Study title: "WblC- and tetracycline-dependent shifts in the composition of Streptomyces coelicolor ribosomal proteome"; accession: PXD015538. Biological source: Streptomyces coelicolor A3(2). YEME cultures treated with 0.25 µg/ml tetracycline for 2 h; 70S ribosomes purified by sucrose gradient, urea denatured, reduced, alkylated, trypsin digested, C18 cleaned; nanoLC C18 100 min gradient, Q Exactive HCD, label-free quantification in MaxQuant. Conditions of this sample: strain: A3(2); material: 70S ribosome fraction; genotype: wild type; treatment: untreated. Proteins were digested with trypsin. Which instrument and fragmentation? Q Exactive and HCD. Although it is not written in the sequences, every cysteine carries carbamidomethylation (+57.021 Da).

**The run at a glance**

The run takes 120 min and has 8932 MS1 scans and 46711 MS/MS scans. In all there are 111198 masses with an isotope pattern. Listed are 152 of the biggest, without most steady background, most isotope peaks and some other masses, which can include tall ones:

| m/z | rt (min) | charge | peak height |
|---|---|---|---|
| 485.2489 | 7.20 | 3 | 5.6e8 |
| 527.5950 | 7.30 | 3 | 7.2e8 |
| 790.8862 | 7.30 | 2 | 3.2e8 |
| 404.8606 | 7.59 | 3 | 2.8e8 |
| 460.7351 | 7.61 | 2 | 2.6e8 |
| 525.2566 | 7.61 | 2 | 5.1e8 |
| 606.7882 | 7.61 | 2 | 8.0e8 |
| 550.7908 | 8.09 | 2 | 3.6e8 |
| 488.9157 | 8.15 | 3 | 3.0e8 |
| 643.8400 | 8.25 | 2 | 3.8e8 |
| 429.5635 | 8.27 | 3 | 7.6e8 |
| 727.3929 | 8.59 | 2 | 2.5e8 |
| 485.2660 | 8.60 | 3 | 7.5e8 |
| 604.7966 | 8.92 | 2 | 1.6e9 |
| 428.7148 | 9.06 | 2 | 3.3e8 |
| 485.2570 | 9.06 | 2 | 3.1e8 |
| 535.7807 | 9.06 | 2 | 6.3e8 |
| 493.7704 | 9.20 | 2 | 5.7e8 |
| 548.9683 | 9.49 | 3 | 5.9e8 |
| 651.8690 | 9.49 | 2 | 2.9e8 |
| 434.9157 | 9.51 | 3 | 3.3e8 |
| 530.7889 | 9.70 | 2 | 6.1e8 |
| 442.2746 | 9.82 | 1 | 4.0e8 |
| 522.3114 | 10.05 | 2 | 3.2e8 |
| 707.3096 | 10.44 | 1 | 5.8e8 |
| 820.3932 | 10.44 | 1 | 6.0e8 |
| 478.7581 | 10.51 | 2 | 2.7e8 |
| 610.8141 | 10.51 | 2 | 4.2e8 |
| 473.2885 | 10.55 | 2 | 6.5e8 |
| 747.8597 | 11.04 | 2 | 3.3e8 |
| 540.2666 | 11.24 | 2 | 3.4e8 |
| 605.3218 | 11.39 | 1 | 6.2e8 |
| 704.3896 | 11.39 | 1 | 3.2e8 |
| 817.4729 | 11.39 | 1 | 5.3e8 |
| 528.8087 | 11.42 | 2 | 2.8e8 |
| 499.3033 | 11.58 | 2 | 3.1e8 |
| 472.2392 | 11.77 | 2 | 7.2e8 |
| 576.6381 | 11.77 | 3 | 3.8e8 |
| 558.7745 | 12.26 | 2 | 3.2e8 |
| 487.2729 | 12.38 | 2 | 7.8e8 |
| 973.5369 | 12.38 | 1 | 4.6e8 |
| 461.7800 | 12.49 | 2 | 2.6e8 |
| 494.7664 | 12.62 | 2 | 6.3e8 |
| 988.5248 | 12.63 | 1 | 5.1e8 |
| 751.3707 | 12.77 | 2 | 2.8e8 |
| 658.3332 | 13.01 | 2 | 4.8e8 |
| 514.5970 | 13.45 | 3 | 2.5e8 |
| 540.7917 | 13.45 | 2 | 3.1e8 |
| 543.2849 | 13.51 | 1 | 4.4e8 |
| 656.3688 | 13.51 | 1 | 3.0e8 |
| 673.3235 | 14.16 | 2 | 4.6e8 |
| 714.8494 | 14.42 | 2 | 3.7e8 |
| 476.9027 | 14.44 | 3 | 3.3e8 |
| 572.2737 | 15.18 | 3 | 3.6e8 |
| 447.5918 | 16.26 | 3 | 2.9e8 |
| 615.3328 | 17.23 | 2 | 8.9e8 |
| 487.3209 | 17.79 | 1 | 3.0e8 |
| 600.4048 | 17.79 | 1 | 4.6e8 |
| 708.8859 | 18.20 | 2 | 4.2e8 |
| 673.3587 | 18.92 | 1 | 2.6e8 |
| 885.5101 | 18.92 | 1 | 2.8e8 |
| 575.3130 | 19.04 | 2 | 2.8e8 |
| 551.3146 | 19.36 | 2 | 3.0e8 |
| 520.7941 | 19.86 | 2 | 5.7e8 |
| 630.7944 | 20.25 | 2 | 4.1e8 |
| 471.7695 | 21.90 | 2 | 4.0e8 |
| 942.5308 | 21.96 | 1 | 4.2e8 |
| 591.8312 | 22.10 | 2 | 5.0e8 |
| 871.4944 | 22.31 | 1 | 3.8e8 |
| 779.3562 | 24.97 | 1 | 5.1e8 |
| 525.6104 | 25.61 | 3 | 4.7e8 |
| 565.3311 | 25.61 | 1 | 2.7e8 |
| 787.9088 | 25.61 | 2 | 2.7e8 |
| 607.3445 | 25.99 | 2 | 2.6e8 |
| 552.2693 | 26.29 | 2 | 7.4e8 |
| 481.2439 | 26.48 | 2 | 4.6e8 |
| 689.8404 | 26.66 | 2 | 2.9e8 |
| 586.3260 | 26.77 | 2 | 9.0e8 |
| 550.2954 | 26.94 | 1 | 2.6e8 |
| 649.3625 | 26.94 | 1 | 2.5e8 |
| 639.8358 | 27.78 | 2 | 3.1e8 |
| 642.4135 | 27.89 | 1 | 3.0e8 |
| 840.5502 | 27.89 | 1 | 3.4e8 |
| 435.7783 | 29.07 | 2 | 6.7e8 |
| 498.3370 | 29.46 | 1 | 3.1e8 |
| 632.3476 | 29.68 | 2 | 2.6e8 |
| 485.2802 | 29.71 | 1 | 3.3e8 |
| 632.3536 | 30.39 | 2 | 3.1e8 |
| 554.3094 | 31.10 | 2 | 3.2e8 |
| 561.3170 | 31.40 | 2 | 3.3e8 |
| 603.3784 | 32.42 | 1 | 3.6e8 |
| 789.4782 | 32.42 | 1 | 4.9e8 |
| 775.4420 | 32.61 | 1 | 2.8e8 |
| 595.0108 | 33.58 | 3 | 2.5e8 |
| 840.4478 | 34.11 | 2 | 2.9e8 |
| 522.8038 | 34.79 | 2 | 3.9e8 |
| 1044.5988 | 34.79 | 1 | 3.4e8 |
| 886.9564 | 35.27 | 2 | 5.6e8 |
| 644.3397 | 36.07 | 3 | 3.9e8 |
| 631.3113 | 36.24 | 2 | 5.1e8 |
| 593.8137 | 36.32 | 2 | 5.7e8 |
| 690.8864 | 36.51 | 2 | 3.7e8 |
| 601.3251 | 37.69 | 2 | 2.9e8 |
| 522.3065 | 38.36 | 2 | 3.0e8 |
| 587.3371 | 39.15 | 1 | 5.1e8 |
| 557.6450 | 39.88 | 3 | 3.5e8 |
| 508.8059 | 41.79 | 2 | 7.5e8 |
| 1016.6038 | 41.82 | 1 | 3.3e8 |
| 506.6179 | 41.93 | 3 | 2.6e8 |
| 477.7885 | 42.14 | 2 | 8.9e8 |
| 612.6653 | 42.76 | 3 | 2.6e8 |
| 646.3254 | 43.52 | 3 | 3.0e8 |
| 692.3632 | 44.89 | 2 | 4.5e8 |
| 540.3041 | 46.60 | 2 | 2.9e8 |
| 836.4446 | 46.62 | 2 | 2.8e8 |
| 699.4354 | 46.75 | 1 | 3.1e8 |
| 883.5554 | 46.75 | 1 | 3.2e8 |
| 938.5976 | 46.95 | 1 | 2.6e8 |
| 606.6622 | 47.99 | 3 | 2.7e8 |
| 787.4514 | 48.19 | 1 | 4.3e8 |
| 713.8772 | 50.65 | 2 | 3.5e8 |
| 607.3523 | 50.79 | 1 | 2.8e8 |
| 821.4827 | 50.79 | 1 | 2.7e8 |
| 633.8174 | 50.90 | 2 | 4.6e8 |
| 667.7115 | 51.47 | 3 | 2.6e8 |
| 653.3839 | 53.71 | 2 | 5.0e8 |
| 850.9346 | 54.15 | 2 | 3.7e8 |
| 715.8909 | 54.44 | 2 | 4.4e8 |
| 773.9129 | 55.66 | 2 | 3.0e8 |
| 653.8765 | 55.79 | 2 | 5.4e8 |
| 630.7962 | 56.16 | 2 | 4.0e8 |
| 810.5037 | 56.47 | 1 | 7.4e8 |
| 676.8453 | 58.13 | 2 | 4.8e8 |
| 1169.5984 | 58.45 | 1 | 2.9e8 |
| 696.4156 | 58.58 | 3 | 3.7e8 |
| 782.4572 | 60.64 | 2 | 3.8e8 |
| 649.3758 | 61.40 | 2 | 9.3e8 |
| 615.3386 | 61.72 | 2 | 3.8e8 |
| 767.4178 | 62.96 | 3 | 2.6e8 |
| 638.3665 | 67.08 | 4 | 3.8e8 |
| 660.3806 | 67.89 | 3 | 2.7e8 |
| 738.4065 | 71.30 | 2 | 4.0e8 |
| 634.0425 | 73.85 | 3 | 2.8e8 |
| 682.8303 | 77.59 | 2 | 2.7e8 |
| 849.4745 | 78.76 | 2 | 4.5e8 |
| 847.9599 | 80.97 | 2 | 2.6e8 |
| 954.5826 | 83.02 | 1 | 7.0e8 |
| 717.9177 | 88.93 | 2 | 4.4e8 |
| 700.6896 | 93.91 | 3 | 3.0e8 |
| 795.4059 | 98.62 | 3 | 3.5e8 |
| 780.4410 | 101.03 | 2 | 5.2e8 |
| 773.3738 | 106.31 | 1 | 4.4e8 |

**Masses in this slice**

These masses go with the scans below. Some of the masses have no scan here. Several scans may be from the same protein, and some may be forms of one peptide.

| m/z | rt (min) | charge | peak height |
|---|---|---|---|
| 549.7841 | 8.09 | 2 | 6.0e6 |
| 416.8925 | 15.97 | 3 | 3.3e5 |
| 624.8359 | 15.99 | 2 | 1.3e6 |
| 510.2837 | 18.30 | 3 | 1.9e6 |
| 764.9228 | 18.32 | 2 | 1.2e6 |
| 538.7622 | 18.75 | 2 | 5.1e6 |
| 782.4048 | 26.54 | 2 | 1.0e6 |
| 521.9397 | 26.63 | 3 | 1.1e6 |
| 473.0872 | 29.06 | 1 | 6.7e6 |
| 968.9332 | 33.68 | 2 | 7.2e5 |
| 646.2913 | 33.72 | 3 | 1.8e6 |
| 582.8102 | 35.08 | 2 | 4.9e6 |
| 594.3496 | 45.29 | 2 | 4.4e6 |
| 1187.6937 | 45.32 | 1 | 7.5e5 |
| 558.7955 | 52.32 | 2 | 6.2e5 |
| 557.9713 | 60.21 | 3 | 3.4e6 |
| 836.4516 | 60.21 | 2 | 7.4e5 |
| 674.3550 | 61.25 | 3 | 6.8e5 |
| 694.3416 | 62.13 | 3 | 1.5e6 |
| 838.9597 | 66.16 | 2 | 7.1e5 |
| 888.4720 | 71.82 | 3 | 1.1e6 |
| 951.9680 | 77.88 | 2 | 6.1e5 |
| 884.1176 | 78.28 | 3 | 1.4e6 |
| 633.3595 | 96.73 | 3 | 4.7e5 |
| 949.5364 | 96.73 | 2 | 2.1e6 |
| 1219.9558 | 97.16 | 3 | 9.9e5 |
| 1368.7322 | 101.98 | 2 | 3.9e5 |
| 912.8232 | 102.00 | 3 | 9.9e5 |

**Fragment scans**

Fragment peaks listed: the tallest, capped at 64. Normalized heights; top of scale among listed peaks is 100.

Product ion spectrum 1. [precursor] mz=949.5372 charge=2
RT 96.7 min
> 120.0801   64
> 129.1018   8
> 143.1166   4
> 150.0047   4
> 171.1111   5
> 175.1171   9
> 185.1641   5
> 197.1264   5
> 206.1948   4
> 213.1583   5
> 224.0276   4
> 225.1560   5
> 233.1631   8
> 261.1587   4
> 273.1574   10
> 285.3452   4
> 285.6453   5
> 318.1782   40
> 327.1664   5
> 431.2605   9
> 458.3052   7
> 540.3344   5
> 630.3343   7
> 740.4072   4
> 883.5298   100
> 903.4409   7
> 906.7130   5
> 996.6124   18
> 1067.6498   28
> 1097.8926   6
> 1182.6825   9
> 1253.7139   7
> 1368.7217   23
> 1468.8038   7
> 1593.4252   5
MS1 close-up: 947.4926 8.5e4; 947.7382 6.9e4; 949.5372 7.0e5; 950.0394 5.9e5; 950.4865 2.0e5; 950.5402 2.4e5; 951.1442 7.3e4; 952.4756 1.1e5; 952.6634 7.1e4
Fragment annotation:
120.08  immonium F
143.12  a2
171.11  b2
175.12  y1
185.16  internal LV-28
213.16  internal LV
233.16  internal LF-28
261.16  internal LF
318.18  b3
327.17  internal PQT
431.26  b4
458.31  y4
883.53  y8
996.61  y9
1067.65  y10
1182.68  y11
1253.71  y12
1368.72  y13
Top candidate: GLFLVDADALPQTVAVIR - confident

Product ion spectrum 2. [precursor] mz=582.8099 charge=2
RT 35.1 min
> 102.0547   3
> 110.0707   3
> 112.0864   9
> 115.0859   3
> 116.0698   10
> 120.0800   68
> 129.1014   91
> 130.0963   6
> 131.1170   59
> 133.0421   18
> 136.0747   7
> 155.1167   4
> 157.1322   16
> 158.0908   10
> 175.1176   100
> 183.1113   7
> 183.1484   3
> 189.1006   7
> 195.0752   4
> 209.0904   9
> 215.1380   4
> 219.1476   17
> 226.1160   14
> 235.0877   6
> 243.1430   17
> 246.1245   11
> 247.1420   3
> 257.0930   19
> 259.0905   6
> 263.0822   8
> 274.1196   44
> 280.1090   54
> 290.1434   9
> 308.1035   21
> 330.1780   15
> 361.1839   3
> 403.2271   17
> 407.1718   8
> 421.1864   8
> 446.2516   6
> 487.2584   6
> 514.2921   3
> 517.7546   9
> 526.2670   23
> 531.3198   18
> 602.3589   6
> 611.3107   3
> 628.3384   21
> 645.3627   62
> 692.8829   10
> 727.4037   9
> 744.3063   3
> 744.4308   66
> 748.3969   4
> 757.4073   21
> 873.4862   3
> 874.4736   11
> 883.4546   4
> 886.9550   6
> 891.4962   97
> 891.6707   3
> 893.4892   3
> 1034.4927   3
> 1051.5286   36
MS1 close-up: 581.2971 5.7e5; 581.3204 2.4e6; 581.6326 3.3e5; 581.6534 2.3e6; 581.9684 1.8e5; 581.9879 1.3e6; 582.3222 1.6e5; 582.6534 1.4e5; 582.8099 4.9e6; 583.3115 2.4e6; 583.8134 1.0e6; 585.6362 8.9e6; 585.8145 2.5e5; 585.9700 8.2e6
Fragment annotation:
112.09  immonium R-17
120.08  immonium F
133.04  immonium C(cam)
158.09  y1-17
175.12  y1
219.15  internal FV-28
243.14  internal NK
246.12  a2
247.14  internal FV
274.12  b2
280.11  internal CF-28
290.14  y2
308.10  internal CF
361.18  internal FVN
403.23  y3
407.17  internal CFV
421.19  b3
446.25  y7^2
514.29  y4-17
517.75  y8-17^2
526.27  y8^2
531.32  y4
628.34  y5-17
645.36  y5
727.40  y6-17
744.43  y6
873.49  y7-18
874.47  y7-17
891.50  y7
1034.49  y8-17
1051.53  y8
Top candidate: ICFVNKLDR - confident

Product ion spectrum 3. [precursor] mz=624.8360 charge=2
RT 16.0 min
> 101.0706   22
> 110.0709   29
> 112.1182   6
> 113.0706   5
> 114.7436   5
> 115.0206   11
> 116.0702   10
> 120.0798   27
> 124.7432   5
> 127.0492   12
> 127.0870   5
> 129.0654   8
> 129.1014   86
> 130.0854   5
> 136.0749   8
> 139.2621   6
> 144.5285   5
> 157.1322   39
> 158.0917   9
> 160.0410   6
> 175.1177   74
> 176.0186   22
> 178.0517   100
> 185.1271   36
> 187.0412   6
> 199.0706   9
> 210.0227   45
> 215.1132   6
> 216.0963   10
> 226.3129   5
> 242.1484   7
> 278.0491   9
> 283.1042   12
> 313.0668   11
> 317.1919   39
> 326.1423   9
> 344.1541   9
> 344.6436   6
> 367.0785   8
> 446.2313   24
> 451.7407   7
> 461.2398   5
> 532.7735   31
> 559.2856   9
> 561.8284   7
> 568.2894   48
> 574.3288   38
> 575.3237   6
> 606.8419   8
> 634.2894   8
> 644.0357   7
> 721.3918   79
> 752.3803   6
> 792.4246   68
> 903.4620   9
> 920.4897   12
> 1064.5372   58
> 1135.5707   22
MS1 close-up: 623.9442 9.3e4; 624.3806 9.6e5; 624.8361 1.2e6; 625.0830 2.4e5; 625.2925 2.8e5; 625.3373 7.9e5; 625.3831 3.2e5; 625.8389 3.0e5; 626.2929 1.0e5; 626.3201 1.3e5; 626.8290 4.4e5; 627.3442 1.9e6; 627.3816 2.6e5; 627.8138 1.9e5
Fragment annotation:
101.07  immonium Q
120.08  immonium F
129.07  internal AG
157.13  a2
158.09  y1-17
175.12  y1
185.13  b2
216.10  internal SQ
242.15  b3
317.19  y3
344.15  internal AGSQ
446.23  y4
451.74  y8-18^2
532.77  y10^2
559.29  y11-18^2
568.29  y11^2
574.33  y5
721.39  y6
792.42  y7
903.46  y8-17
920.49  y8
1064.54  y10
1135.57  y11
Top candidate: IAGSQAFKEAAR - confident

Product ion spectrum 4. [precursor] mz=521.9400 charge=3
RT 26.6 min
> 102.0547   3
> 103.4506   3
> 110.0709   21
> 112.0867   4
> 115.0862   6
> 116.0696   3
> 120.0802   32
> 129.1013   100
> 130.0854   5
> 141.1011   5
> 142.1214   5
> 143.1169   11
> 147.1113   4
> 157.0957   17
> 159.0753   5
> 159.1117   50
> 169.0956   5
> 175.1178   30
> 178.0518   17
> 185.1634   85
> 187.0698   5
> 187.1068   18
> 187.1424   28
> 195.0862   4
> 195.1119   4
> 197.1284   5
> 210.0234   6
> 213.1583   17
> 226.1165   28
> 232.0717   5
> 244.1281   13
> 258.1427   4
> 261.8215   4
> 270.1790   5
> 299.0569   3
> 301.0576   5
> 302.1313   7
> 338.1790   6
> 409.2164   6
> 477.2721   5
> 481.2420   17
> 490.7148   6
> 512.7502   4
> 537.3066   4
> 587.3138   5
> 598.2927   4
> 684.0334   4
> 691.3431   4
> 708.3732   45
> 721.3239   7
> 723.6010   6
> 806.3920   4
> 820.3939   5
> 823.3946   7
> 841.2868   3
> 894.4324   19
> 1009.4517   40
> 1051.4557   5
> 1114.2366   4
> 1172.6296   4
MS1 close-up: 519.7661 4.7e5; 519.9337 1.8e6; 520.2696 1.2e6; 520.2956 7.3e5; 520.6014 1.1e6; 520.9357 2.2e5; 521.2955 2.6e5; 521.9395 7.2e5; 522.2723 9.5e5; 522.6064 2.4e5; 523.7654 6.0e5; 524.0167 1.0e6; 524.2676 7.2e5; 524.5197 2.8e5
Fragment annotation:
112.09  immonium R-17
175.12  y1
185.16  a2
213.16  b2
226.12  internal GVS-18
244.13  internal GVS
270.18  b3
302.13  internal SVD
338.18  y2
409.22  y3
537.31  y4
691.34  y6-17
708.37  y6
823.39  y7
894.43  y8
1009.45  y9
Top candidate: LVGVSVDADGNKAYR - confident

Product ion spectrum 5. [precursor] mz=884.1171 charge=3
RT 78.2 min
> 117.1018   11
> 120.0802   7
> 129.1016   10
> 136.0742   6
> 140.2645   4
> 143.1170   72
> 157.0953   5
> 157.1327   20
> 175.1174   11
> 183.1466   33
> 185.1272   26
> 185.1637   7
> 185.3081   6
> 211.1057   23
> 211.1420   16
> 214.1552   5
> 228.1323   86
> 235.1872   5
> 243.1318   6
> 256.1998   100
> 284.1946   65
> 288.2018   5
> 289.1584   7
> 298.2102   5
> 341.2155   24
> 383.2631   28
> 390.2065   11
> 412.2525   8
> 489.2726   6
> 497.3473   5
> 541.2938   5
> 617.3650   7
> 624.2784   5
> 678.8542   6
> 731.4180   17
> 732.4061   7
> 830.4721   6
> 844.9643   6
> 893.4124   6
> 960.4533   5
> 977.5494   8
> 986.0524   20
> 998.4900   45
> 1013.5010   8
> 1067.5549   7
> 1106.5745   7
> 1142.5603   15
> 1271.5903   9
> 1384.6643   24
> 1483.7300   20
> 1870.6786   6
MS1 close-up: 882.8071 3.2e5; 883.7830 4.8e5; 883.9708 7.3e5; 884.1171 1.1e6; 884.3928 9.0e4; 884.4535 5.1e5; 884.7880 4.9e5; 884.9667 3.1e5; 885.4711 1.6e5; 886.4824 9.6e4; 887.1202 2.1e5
Fragment annotation:
120.08  immonium F
136.07  immonium Y
175.12  y1
211.11  b2-17
228.13  b2
289.16  y3
298.21  internal IAI
341.22  b3
390.21  y4
412.25  b4
489.27  y5
617.37  y6
678.85  y12^2
731.42  y7
830.47  y8
893.41  y17^2
977.55  y9
998.49  y19^2
1106.57  y10
Top candidate: VQIAIEPIEGGDASYEFVNKVTGGR via the M+1 peak - confident

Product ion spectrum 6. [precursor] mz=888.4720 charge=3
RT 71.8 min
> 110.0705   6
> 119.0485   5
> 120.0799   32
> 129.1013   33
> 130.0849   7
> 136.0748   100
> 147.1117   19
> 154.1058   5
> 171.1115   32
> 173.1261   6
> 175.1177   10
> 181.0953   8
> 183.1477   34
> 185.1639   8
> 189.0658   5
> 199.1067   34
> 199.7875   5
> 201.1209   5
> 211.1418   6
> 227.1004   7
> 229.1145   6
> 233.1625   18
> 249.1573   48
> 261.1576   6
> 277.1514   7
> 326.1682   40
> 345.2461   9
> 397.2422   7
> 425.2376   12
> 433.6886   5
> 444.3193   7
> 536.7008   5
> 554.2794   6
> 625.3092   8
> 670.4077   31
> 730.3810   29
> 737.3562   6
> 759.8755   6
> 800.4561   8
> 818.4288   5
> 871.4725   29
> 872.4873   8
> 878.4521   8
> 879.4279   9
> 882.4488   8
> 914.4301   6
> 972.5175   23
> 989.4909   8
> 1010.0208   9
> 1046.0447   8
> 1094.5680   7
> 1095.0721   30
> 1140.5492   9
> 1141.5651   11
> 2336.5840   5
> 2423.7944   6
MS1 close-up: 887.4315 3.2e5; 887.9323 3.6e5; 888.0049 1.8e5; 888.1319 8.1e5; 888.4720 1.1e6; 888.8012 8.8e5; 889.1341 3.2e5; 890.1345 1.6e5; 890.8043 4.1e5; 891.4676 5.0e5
Fragment annotation:
110.07  immonium H
129.10  y1-18
130.08  y1-17
136.07  immonium Y
147.11  y1
173.13  y3^2
249.16  a2
277.15  b2
326.17  internal PLD
345.25  y3
425.24  internal PLDV
444.32  y4
554.28  internal PLDVE
625.31  internal PLDVEA
670.41  y6
882.45  y16^2
989.49  y18^2
1046.04  y19^2
1094.57  y20^2
1095.07  y20^2 M+1
Top candidate: YLPTPLDVEAIEGHDVKDPEVVVK via the M+1 peak - fairly confident

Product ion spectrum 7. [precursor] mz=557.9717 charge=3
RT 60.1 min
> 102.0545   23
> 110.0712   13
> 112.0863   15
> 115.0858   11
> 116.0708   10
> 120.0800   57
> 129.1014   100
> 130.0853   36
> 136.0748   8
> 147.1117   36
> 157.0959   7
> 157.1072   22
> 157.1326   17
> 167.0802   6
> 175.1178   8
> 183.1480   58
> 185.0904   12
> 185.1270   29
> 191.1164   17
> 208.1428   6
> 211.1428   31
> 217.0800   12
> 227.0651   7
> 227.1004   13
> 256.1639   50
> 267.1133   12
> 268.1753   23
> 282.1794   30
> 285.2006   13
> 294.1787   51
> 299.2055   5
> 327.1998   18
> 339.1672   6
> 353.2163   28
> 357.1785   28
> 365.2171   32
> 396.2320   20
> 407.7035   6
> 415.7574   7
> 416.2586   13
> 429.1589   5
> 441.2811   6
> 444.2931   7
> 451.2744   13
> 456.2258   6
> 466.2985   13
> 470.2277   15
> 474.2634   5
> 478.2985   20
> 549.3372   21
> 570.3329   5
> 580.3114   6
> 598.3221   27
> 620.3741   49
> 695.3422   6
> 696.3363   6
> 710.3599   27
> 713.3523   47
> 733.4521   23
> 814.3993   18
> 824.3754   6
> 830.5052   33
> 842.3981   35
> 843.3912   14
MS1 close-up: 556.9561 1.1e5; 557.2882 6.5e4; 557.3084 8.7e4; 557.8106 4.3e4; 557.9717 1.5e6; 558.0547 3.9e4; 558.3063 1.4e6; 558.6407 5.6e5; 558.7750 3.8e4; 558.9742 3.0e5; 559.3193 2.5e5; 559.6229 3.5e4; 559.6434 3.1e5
Fragment annotation:
102.05  immonium E
112.09  immonium R-17
120.08  immonium F
129.10  y1-18
130.09  y1-17
147.11  y1
157.10  internal PS-28
157.13  internal LA-28
167.08  internal PS-18
183.15  internal PL-28
185.09  internal PS
185.13  internal LA
211.14  internal PL
217.08  internal SE
227.10  internal EP
256.16  internal LAA
268.18  b2-17
282.18  internal PLA
285.20  b2
294.18  y2
327.20  internal AALA
353.22  internal PLAA
357.18  b6^2
365.22  y3
415.76  y8^2
429.16  internal PSED
451.27  b4-18
466.30  internal PLAAL
470.23  b8^2
478.30  y4
549.34  y5
570.33  a5
580.31  b5-18
598.32  b5
620.37  y6
695.34  b6-18
696.34  b6-17
713.35  b6
733.45  y7
814.40  a7
824.38  b7-18
830.51  y8
842.40  b7
Top candidate: RKPSEDEPLAALAFK - confident

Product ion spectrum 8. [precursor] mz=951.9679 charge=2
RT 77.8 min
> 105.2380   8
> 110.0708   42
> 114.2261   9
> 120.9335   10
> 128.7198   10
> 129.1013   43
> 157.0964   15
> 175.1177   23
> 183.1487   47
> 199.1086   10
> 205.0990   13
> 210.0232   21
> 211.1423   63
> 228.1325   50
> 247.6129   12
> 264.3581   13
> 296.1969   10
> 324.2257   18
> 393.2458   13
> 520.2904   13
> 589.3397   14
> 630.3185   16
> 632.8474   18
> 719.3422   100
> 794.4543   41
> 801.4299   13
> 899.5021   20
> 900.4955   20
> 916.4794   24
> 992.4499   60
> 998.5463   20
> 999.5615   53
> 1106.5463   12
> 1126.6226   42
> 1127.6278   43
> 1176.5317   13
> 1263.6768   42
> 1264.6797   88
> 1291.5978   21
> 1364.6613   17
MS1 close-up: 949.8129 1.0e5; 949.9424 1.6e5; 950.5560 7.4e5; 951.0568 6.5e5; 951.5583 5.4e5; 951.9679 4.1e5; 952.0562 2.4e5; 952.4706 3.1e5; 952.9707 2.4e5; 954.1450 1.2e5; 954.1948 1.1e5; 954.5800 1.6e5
Fragment annotation:
175.12  y1
228.13  b2
719.34  y7
992.45  y9
1291.60  y12
Top candidate: VQLGDVDAICIPGGFGER - leaning

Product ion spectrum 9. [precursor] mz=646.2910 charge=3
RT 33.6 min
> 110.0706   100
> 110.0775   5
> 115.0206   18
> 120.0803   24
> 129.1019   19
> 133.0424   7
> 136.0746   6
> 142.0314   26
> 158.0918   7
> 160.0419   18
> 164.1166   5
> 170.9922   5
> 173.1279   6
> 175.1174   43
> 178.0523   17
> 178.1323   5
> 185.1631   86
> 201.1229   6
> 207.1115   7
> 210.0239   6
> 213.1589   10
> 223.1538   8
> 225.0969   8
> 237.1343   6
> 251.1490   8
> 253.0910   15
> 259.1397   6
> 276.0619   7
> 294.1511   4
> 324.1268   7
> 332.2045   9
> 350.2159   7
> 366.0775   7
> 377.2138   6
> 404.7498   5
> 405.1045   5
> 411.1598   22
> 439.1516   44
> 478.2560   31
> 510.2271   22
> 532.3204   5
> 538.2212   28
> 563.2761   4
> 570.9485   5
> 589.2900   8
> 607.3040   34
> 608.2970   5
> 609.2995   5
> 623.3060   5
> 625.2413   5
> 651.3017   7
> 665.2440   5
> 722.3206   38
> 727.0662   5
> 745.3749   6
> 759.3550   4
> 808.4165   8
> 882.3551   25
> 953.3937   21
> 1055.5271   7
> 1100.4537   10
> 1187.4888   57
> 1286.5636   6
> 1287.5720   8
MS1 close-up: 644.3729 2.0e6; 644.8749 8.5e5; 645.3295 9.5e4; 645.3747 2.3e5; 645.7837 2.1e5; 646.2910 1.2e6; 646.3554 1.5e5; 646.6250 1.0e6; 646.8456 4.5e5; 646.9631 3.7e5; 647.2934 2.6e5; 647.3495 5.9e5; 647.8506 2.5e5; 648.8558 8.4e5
Fragment annotation:
110.07  immonium H
120.08  immonium F
133.04  immonium C(cam)
158.09  y1-17
175.12  y1
185.16  a2
213.16  b2
225.10  internal DH-28
237.13  internal HV
253.09  internal DH
259.14  y2-17
276.06  internal CD
324.13  internal ADH
377.21  y3
405.10  internal CDE
439.15  internal DADH
478.26  y4
589.29  y5-18
607.30  y5
623.31  a6
651.30  b6
722.32  y6
882.36  y7
953.39  y8
1055.53  b10
1100.45  y9
1187.49  y10
1286.56  y11
1287.57  y11 M+1
Top candidate: LVDADHVSFACDETTTR - confident

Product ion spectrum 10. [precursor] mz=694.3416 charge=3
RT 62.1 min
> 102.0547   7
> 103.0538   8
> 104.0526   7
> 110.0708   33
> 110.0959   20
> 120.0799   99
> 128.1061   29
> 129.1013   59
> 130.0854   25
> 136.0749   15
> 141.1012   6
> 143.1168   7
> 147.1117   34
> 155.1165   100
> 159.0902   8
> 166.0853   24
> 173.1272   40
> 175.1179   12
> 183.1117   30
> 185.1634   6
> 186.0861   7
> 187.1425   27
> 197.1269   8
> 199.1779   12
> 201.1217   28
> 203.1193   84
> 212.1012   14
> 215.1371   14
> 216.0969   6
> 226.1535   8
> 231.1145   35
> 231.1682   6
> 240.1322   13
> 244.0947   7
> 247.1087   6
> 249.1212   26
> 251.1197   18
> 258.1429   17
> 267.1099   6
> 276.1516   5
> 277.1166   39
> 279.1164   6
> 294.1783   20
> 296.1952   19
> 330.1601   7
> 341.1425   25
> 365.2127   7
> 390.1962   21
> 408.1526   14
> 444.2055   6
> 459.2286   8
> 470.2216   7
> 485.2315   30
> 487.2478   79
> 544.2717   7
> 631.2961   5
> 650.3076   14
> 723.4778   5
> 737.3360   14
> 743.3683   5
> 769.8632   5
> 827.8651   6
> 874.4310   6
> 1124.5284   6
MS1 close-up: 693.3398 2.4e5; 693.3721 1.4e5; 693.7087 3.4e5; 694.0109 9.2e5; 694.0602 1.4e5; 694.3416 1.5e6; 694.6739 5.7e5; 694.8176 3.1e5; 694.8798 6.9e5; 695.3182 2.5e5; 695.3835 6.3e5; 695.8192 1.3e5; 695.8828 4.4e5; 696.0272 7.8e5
Fragment annotation:
102.05  immonium E
110.07  immonium H
120.08  immonium F
129.10  y1-18
130.09  y1-17
136.07  immonium Y
147.11  y1
173.13  a2
183.11  y3^2
201.12  b2
294.18  y2
296.20  b3-18
330.16  internal SEL
365.21  y3
631.30  y11^2
650.31  b12^2
737.34  b14^2
769.86  y14^2
1124.53  y10
Top candidate: VTLIDGGYHEVDSSELAFK via the M+1 peak - confident

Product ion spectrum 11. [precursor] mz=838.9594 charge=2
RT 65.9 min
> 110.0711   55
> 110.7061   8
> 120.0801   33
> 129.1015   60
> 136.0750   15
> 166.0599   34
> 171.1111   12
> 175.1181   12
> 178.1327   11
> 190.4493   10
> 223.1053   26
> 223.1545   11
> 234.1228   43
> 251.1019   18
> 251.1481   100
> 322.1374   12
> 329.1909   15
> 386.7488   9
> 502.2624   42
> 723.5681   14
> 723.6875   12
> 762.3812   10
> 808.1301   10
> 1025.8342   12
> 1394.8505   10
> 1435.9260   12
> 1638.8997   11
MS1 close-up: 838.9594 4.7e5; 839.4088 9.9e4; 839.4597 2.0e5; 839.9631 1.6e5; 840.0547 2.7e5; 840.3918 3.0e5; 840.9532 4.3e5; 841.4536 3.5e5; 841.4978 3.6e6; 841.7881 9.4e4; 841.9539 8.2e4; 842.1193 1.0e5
Fragment annotation: no assignments
Top candidate: no reliable match

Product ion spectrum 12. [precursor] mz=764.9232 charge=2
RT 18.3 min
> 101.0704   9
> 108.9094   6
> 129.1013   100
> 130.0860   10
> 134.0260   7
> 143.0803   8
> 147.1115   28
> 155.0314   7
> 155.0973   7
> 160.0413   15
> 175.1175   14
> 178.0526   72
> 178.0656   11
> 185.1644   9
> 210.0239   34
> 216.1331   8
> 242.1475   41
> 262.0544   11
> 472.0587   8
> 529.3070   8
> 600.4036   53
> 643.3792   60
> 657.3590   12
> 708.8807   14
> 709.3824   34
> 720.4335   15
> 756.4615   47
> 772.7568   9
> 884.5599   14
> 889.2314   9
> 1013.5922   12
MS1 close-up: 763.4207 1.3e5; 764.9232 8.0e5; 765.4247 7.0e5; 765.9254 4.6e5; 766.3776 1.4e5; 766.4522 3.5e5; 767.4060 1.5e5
Fragment annotation:
101.07  immonium Q
175.12  y1
216.13  b2
643.38  y6
657.36  y12^2
756.46  y7
884.56  y8
1013.59  y9
Top candidate: SKGDQEKLGVAIQR - fairly confident

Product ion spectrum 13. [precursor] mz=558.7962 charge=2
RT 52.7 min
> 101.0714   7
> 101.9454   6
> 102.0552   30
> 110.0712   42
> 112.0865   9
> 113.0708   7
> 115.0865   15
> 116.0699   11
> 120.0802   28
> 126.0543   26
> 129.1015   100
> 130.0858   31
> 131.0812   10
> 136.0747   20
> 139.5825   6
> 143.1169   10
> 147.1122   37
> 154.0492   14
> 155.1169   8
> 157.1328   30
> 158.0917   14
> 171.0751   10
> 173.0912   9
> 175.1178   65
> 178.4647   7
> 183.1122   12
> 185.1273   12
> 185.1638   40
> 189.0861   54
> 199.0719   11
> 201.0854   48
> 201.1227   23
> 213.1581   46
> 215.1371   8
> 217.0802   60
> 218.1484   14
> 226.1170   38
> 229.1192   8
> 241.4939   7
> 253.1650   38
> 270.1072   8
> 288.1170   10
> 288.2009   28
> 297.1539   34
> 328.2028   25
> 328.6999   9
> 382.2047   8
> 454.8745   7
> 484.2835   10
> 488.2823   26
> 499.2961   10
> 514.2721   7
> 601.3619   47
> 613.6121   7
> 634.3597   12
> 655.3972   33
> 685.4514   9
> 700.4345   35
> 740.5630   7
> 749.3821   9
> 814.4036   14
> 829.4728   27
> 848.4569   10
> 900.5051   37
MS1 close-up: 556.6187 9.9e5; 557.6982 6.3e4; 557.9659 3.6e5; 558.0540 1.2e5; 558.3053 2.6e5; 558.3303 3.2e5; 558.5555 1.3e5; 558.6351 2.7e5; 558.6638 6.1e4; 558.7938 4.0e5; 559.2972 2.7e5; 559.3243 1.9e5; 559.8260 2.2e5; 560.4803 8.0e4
Fragment annotation:
102.06  immonium E
112.09  immonium R-17
158.09  y1-17
175.12  y1
189.09  a2
199.07  b2-18
217.08  b2
270.11  b3-18
288.12  b3
288.20  y2
488.28  y4
601.36  y5
700.43  y6
829.47  y7
900.51  y8
Top candidate: SEAEVLAELR - confident

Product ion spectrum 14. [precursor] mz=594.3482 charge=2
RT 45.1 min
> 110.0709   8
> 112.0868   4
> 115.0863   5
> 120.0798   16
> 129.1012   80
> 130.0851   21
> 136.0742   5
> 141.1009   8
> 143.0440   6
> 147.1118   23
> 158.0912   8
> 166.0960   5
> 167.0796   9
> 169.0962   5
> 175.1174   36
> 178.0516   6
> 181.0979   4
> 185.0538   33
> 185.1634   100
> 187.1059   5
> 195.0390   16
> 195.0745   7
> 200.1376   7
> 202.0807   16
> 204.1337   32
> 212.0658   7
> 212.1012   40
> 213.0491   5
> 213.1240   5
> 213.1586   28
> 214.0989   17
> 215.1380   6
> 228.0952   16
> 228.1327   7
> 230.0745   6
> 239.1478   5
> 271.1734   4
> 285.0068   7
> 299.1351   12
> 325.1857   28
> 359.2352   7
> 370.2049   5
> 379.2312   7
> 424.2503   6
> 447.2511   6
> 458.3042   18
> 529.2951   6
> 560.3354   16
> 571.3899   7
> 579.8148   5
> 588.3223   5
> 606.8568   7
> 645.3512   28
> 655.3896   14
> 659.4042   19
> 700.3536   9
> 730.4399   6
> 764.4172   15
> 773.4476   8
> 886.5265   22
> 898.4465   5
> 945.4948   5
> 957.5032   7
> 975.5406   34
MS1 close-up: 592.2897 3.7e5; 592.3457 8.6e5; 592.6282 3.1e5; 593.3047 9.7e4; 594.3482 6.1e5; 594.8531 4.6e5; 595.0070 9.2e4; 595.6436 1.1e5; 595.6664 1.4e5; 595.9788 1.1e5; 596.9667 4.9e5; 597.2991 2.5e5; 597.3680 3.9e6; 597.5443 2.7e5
Fragment annotation:
129.10  y1-18
130.09  y1-17
147.11  y1
185.16  a2
213.16  b2
447.25  y4
529.30  b6
560.34  y5
659.40  y6
730.44  y7
975.54  y10
Top candidate: LVSGTAVLNSVK - confident

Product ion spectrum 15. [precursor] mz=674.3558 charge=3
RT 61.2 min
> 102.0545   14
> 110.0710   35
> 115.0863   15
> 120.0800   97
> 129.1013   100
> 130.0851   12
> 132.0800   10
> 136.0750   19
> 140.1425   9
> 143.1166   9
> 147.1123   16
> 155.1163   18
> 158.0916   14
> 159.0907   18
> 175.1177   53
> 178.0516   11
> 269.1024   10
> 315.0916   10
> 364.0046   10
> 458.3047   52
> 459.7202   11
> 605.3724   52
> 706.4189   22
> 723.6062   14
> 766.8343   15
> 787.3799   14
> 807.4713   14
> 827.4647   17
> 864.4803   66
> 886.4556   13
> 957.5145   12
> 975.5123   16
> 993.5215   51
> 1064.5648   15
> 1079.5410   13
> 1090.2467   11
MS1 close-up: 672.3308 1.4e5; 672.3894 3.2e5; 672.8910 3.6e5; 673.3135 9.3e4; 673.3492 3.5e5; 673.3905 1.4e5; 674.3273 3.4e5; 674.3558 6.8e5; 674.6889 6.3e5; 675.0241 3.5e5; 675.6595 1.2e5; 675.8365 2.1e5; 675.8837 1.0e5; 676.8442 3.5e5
Fragment annotation:
102.05  immonium E
120.08  immonium F
158.09  y1-17
175.12  y1
458.30  y4
605.37  y5
706.42  y6
807.47  y7
864.48  y8
886.46  b10
975.51  y9-18
993.52  y9
1064.56  y10
Top candidate: LKADGGTGSVAAEGTTFGLLR - confident

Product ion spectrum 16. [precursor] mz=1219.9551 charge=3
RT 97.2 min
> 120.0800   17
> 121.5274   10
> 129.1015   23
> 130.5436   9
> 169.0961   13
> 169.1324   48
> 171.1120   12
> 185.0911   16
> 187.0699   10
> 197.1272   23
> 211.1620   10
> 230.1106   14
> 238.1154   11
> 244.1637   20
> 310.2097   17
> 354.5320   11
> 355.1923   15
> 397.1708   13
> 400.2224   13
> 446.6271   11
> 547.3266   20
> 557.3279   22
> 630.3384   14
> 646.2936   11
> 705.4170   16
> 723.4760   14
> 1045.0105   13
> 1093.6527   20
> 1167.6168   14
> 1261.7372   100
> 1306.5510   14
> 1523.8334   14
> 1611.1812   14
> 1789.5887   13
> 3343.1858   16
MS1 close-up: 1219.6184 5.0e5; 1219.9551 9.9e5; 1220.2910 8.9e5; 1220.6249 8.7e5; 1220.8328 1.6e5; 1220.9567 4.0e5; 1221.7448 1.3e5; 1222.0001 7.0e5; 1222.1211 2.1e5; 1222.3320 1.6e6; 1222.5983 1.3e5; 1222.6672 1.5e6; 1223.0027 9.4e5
Fragment annotation:
120.08  immonium F
129.10  y1-18
230.11  b2
244.16  y2
310.21  internal PVI
355.19  y3-18
547.33  y10^2
557.33  y5
1093.65  y10
1261.74  y12
1523.83  y14
Top candidate: QTTTGETLSDDKSPVILESMDFPAPVIQVAIEPK via the M+1 peak - tentative

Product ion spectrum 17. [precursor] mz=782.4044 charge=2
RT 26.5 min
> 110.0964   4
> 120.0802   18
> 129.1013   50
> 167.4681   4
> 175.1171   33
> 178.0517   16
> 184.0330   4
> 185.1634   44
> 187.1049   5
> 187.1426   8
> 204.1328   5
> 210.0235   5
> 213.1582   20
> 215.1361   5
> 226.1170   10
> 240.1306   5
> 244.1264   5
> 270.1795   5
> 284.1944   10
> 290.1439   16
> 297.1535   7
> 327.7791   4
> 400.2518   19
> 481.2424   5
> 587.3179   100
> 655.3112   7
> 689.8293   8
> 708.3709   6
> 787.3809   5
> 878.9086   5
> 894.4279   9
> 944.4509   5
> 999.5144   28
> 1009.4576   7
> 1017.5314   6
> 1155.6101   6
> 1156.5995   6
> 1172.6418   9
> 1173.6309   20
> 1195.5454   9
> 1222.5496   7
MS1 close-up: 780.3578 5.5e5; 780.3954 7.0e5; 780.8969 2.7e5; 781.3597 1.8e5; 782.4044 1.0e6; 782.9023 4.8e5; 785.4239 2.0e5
Same neutral mass as scan 4, in a different charge state and at about the same time. Recurring here: scan 4's b2, b3, y1, y6, y8 and y9.
Fragment annotation:
175.12  y1
185.16  a2
213.16  b2
226.12  internal GVS-18
244.13  internal GVS
270.18  b3
708.37  y6
894.43  y8
1009.46  y9
1155.61  b12
1195.55  y11
Top candidate: LVGVSVDADGNKAYR - confident

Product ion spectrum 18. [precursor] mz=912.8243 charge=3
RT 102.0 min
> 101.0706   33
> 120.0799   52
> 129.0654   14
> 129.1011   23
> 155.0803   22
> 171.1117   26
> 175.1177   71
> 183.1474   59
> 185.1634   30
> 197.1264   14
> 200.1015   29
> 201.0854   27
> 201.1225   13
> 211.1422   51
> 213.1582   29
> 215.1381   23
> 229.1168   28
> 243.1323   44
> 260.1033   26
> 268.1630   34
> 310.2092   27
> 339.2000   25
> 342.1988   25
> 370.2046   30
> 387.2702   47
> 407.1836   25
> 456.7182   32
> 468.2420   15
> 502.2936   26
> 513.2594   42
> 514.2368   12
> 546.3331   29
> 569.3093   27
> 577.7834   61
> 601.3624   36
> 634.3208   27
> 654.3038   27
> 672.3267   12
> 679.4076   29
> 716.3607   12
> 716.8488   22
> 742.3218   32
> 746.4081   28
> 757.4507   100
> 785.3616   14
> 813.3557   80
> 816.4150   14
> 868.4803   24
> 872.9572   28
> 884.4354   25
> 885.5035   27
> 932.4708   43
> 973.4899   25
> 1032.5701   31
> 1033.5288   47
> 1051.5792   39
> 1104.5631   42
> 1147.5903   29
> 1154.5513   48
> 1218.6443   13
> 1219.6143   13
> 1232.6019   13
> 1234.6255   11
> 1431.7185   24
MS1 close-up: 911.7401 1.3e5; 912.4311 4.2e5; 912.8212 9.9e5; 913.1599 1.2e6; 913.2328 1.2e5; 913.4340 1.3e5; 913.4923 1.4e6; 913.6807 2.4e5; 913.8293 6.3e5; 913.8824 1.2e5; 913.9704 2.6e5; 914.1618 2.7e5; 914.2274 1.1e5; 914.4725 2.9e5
Fragment annotation:
101.07  immonium Q
120.08  immonium F
171.11  b2
175.12  y1
268.16  internal PIG
310.21  internal PLV
339.20  internal QPL
342.20  y6-17^2
370.20  b4
387.27  y3
468.24  internal PIGAE
502.29  y4
569.31  internal PLVMQ
601.36  y5
679.41  b7
757.45  y7
868.48  y8-17
885.50  y8
1032.57  y9
1051.58  b10
1147.59  y10
1218.64  y11
Top candidate: LGAQPLVMQLPIGAEADFQGVVDLVR - confident

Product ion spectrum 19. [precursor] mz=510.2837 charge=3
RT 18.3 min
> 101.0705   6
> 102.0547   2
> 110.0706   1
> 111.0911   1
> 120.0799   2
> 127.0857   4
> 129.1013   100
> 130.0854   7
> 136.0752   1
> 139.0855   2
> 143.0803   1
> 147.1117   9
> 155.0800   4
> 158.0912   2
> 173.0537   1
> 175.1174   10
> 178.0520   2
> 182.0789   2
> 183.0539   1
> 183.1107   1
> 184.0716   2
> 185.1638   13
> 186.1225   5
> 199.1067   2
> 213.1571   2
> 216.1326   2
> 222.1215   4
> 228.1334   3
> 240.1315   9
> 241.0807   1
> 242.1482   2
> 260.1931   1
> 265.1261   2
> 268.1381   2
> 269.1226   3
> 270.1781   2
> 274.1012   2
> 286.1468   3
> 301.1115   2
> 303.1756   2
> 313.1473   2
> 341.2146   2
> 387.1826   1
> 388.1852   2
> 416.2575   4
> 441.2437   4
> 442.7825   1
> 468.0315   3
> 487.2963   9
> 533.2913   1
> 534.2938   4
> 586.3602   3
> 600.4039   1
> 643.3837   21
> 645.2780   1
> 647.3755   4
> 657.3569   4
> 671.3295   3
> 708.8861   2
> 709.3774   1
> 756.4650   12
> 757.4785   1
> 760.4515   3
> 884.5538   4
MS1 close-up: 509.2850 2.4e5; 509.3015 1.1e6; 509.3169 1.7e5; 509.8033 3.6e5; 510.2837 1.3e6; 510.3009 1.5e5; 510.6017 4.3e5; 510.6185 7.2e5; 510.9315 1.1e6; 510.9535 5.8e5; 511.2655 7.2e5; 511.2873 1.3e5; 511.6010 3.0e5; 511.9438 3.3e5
Same neutral mass as scan 12, at another charge and at about the same time. Recurring here: that scan's b2, y1, y6, y7, y8 and y12^2.
Fragment annotation:
101.07  immonium Q
102.05  immonium E
158.09  y1-17
175.12  y1
199.11  b2-17
216.13  b2
228.13  internal GVA
270.18  internal LGV
286.15  y2-17
301.11  internal GDQ
303.18  y2
341.21  internal LGVA
416.26  y3
442.78  y8^2
487.30  y4
586.36  y5
643.38  y6
645.28  b6
657.36  y12^2
756.47  y7
884.55  y8
Top candidate: SKGDQEKLGVAIQR - confident

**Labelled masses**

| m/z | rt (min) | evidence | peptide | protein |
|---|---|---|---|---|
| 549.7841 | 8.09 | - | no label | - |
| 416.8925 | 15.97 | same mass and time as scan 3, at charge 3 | IAGSQAFKEAAR | fusA |
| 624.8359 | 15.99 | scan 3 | IAGSQAFKEAAR | fusA |
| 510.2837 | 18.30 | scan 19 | SKGDQEKLGVAIQR | fusA |
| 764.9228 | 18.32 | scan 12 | SKGDQEKLGVAIQR | fusA |
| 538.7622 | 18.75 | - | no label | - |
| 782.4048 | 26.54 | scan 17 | LVGVSVDADGNKAYR | gcvP |
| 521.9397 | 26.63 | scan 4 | LVGVSVDADGNKAYR | gcvP |
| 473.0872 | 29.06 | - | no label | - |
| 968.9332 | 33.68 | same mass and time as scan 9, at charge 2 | LVDADHVSFACDETTTR | gcvP |
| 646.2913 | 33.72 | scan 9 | LVDADHVSFACDETTTR | gcvP |
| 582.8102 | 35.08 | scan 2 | ICFVNKLDR | fusA |
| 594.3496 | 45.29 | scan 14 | LVSGTAVLNSVK | fusA |
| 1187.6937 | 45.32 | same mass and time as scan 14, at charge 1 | LVSGTAVLNSVK | fusA |
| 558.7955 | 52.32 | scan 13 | SEAEVLAELR | gcvP |
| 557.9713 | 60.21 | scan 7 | RKPSEDEPLAALAFK | fusA |
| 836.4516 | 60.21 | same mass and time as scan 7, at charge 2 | RKPSEDEPLAALAFK | fusA |
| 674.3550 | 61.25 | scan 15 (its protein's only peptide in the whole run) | LKADGGTGSVAAEGTTFGLLR | Lipoprotein (Q9FBK3) (rests on one peptide) |
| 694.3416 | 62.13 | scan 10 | VTLIDGGYHEVDSSELAFK via the M+1 peak | fusA |
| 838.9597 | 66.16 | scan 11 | no label | - |
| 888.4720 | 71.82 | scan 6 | YLPTPLDVEAIEGHDVKDPEVVVK via the M+1 peak | fusA |
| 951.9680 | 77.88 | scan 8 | VQLGDVDAICIPGGFGER (uncertain) | pyrG, if the peptide is right |
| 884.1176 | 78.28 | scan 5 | VQIAIEPIEGGDASYEFVNKVTGGR via the M+1 peak | fusA |
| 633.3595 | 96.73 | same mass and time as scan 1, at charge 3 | GLFLVDADALPQTVAVIR | gcvP |
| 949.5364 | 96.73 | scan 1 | GLFLVDADALPQTVAVIR | gcvP |
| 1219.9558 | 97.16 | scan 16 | QTTTGETLSDDKSPVILESMDFPAPVIQVAIEPK via the M+1 peak (uncertain) | fusA, if the peptide is right |
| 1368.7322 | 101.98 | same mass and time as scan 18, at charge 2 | LGAQPLVMQLPIGAEADFQGVVDLVR | fusA |
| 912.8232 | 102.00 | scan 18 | LGAQPLVMQLPIGAEADFQGVVDLVR | fusA |

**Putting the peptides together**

- Scans 1, 4, 9, 13 and 17: 4 peptides of Glycine dehydrogenase (decarboxylating) (gcvP, Q9AK84). These scans cover residues 66-75, 173-190, 307-321 and 421-437 of its 961 residues.
- Scans 2, 3, 5, 6, 7, 10, 12, 14, 18 and 19: 9 peptides of Elongation factor G 1 (fusA, P40173). These scans cover residues 136-144, 160-185, 290-328, 348-359, 429-442, 523-547 and 579-609 of its 708 residues. Scan 16 may belong here too.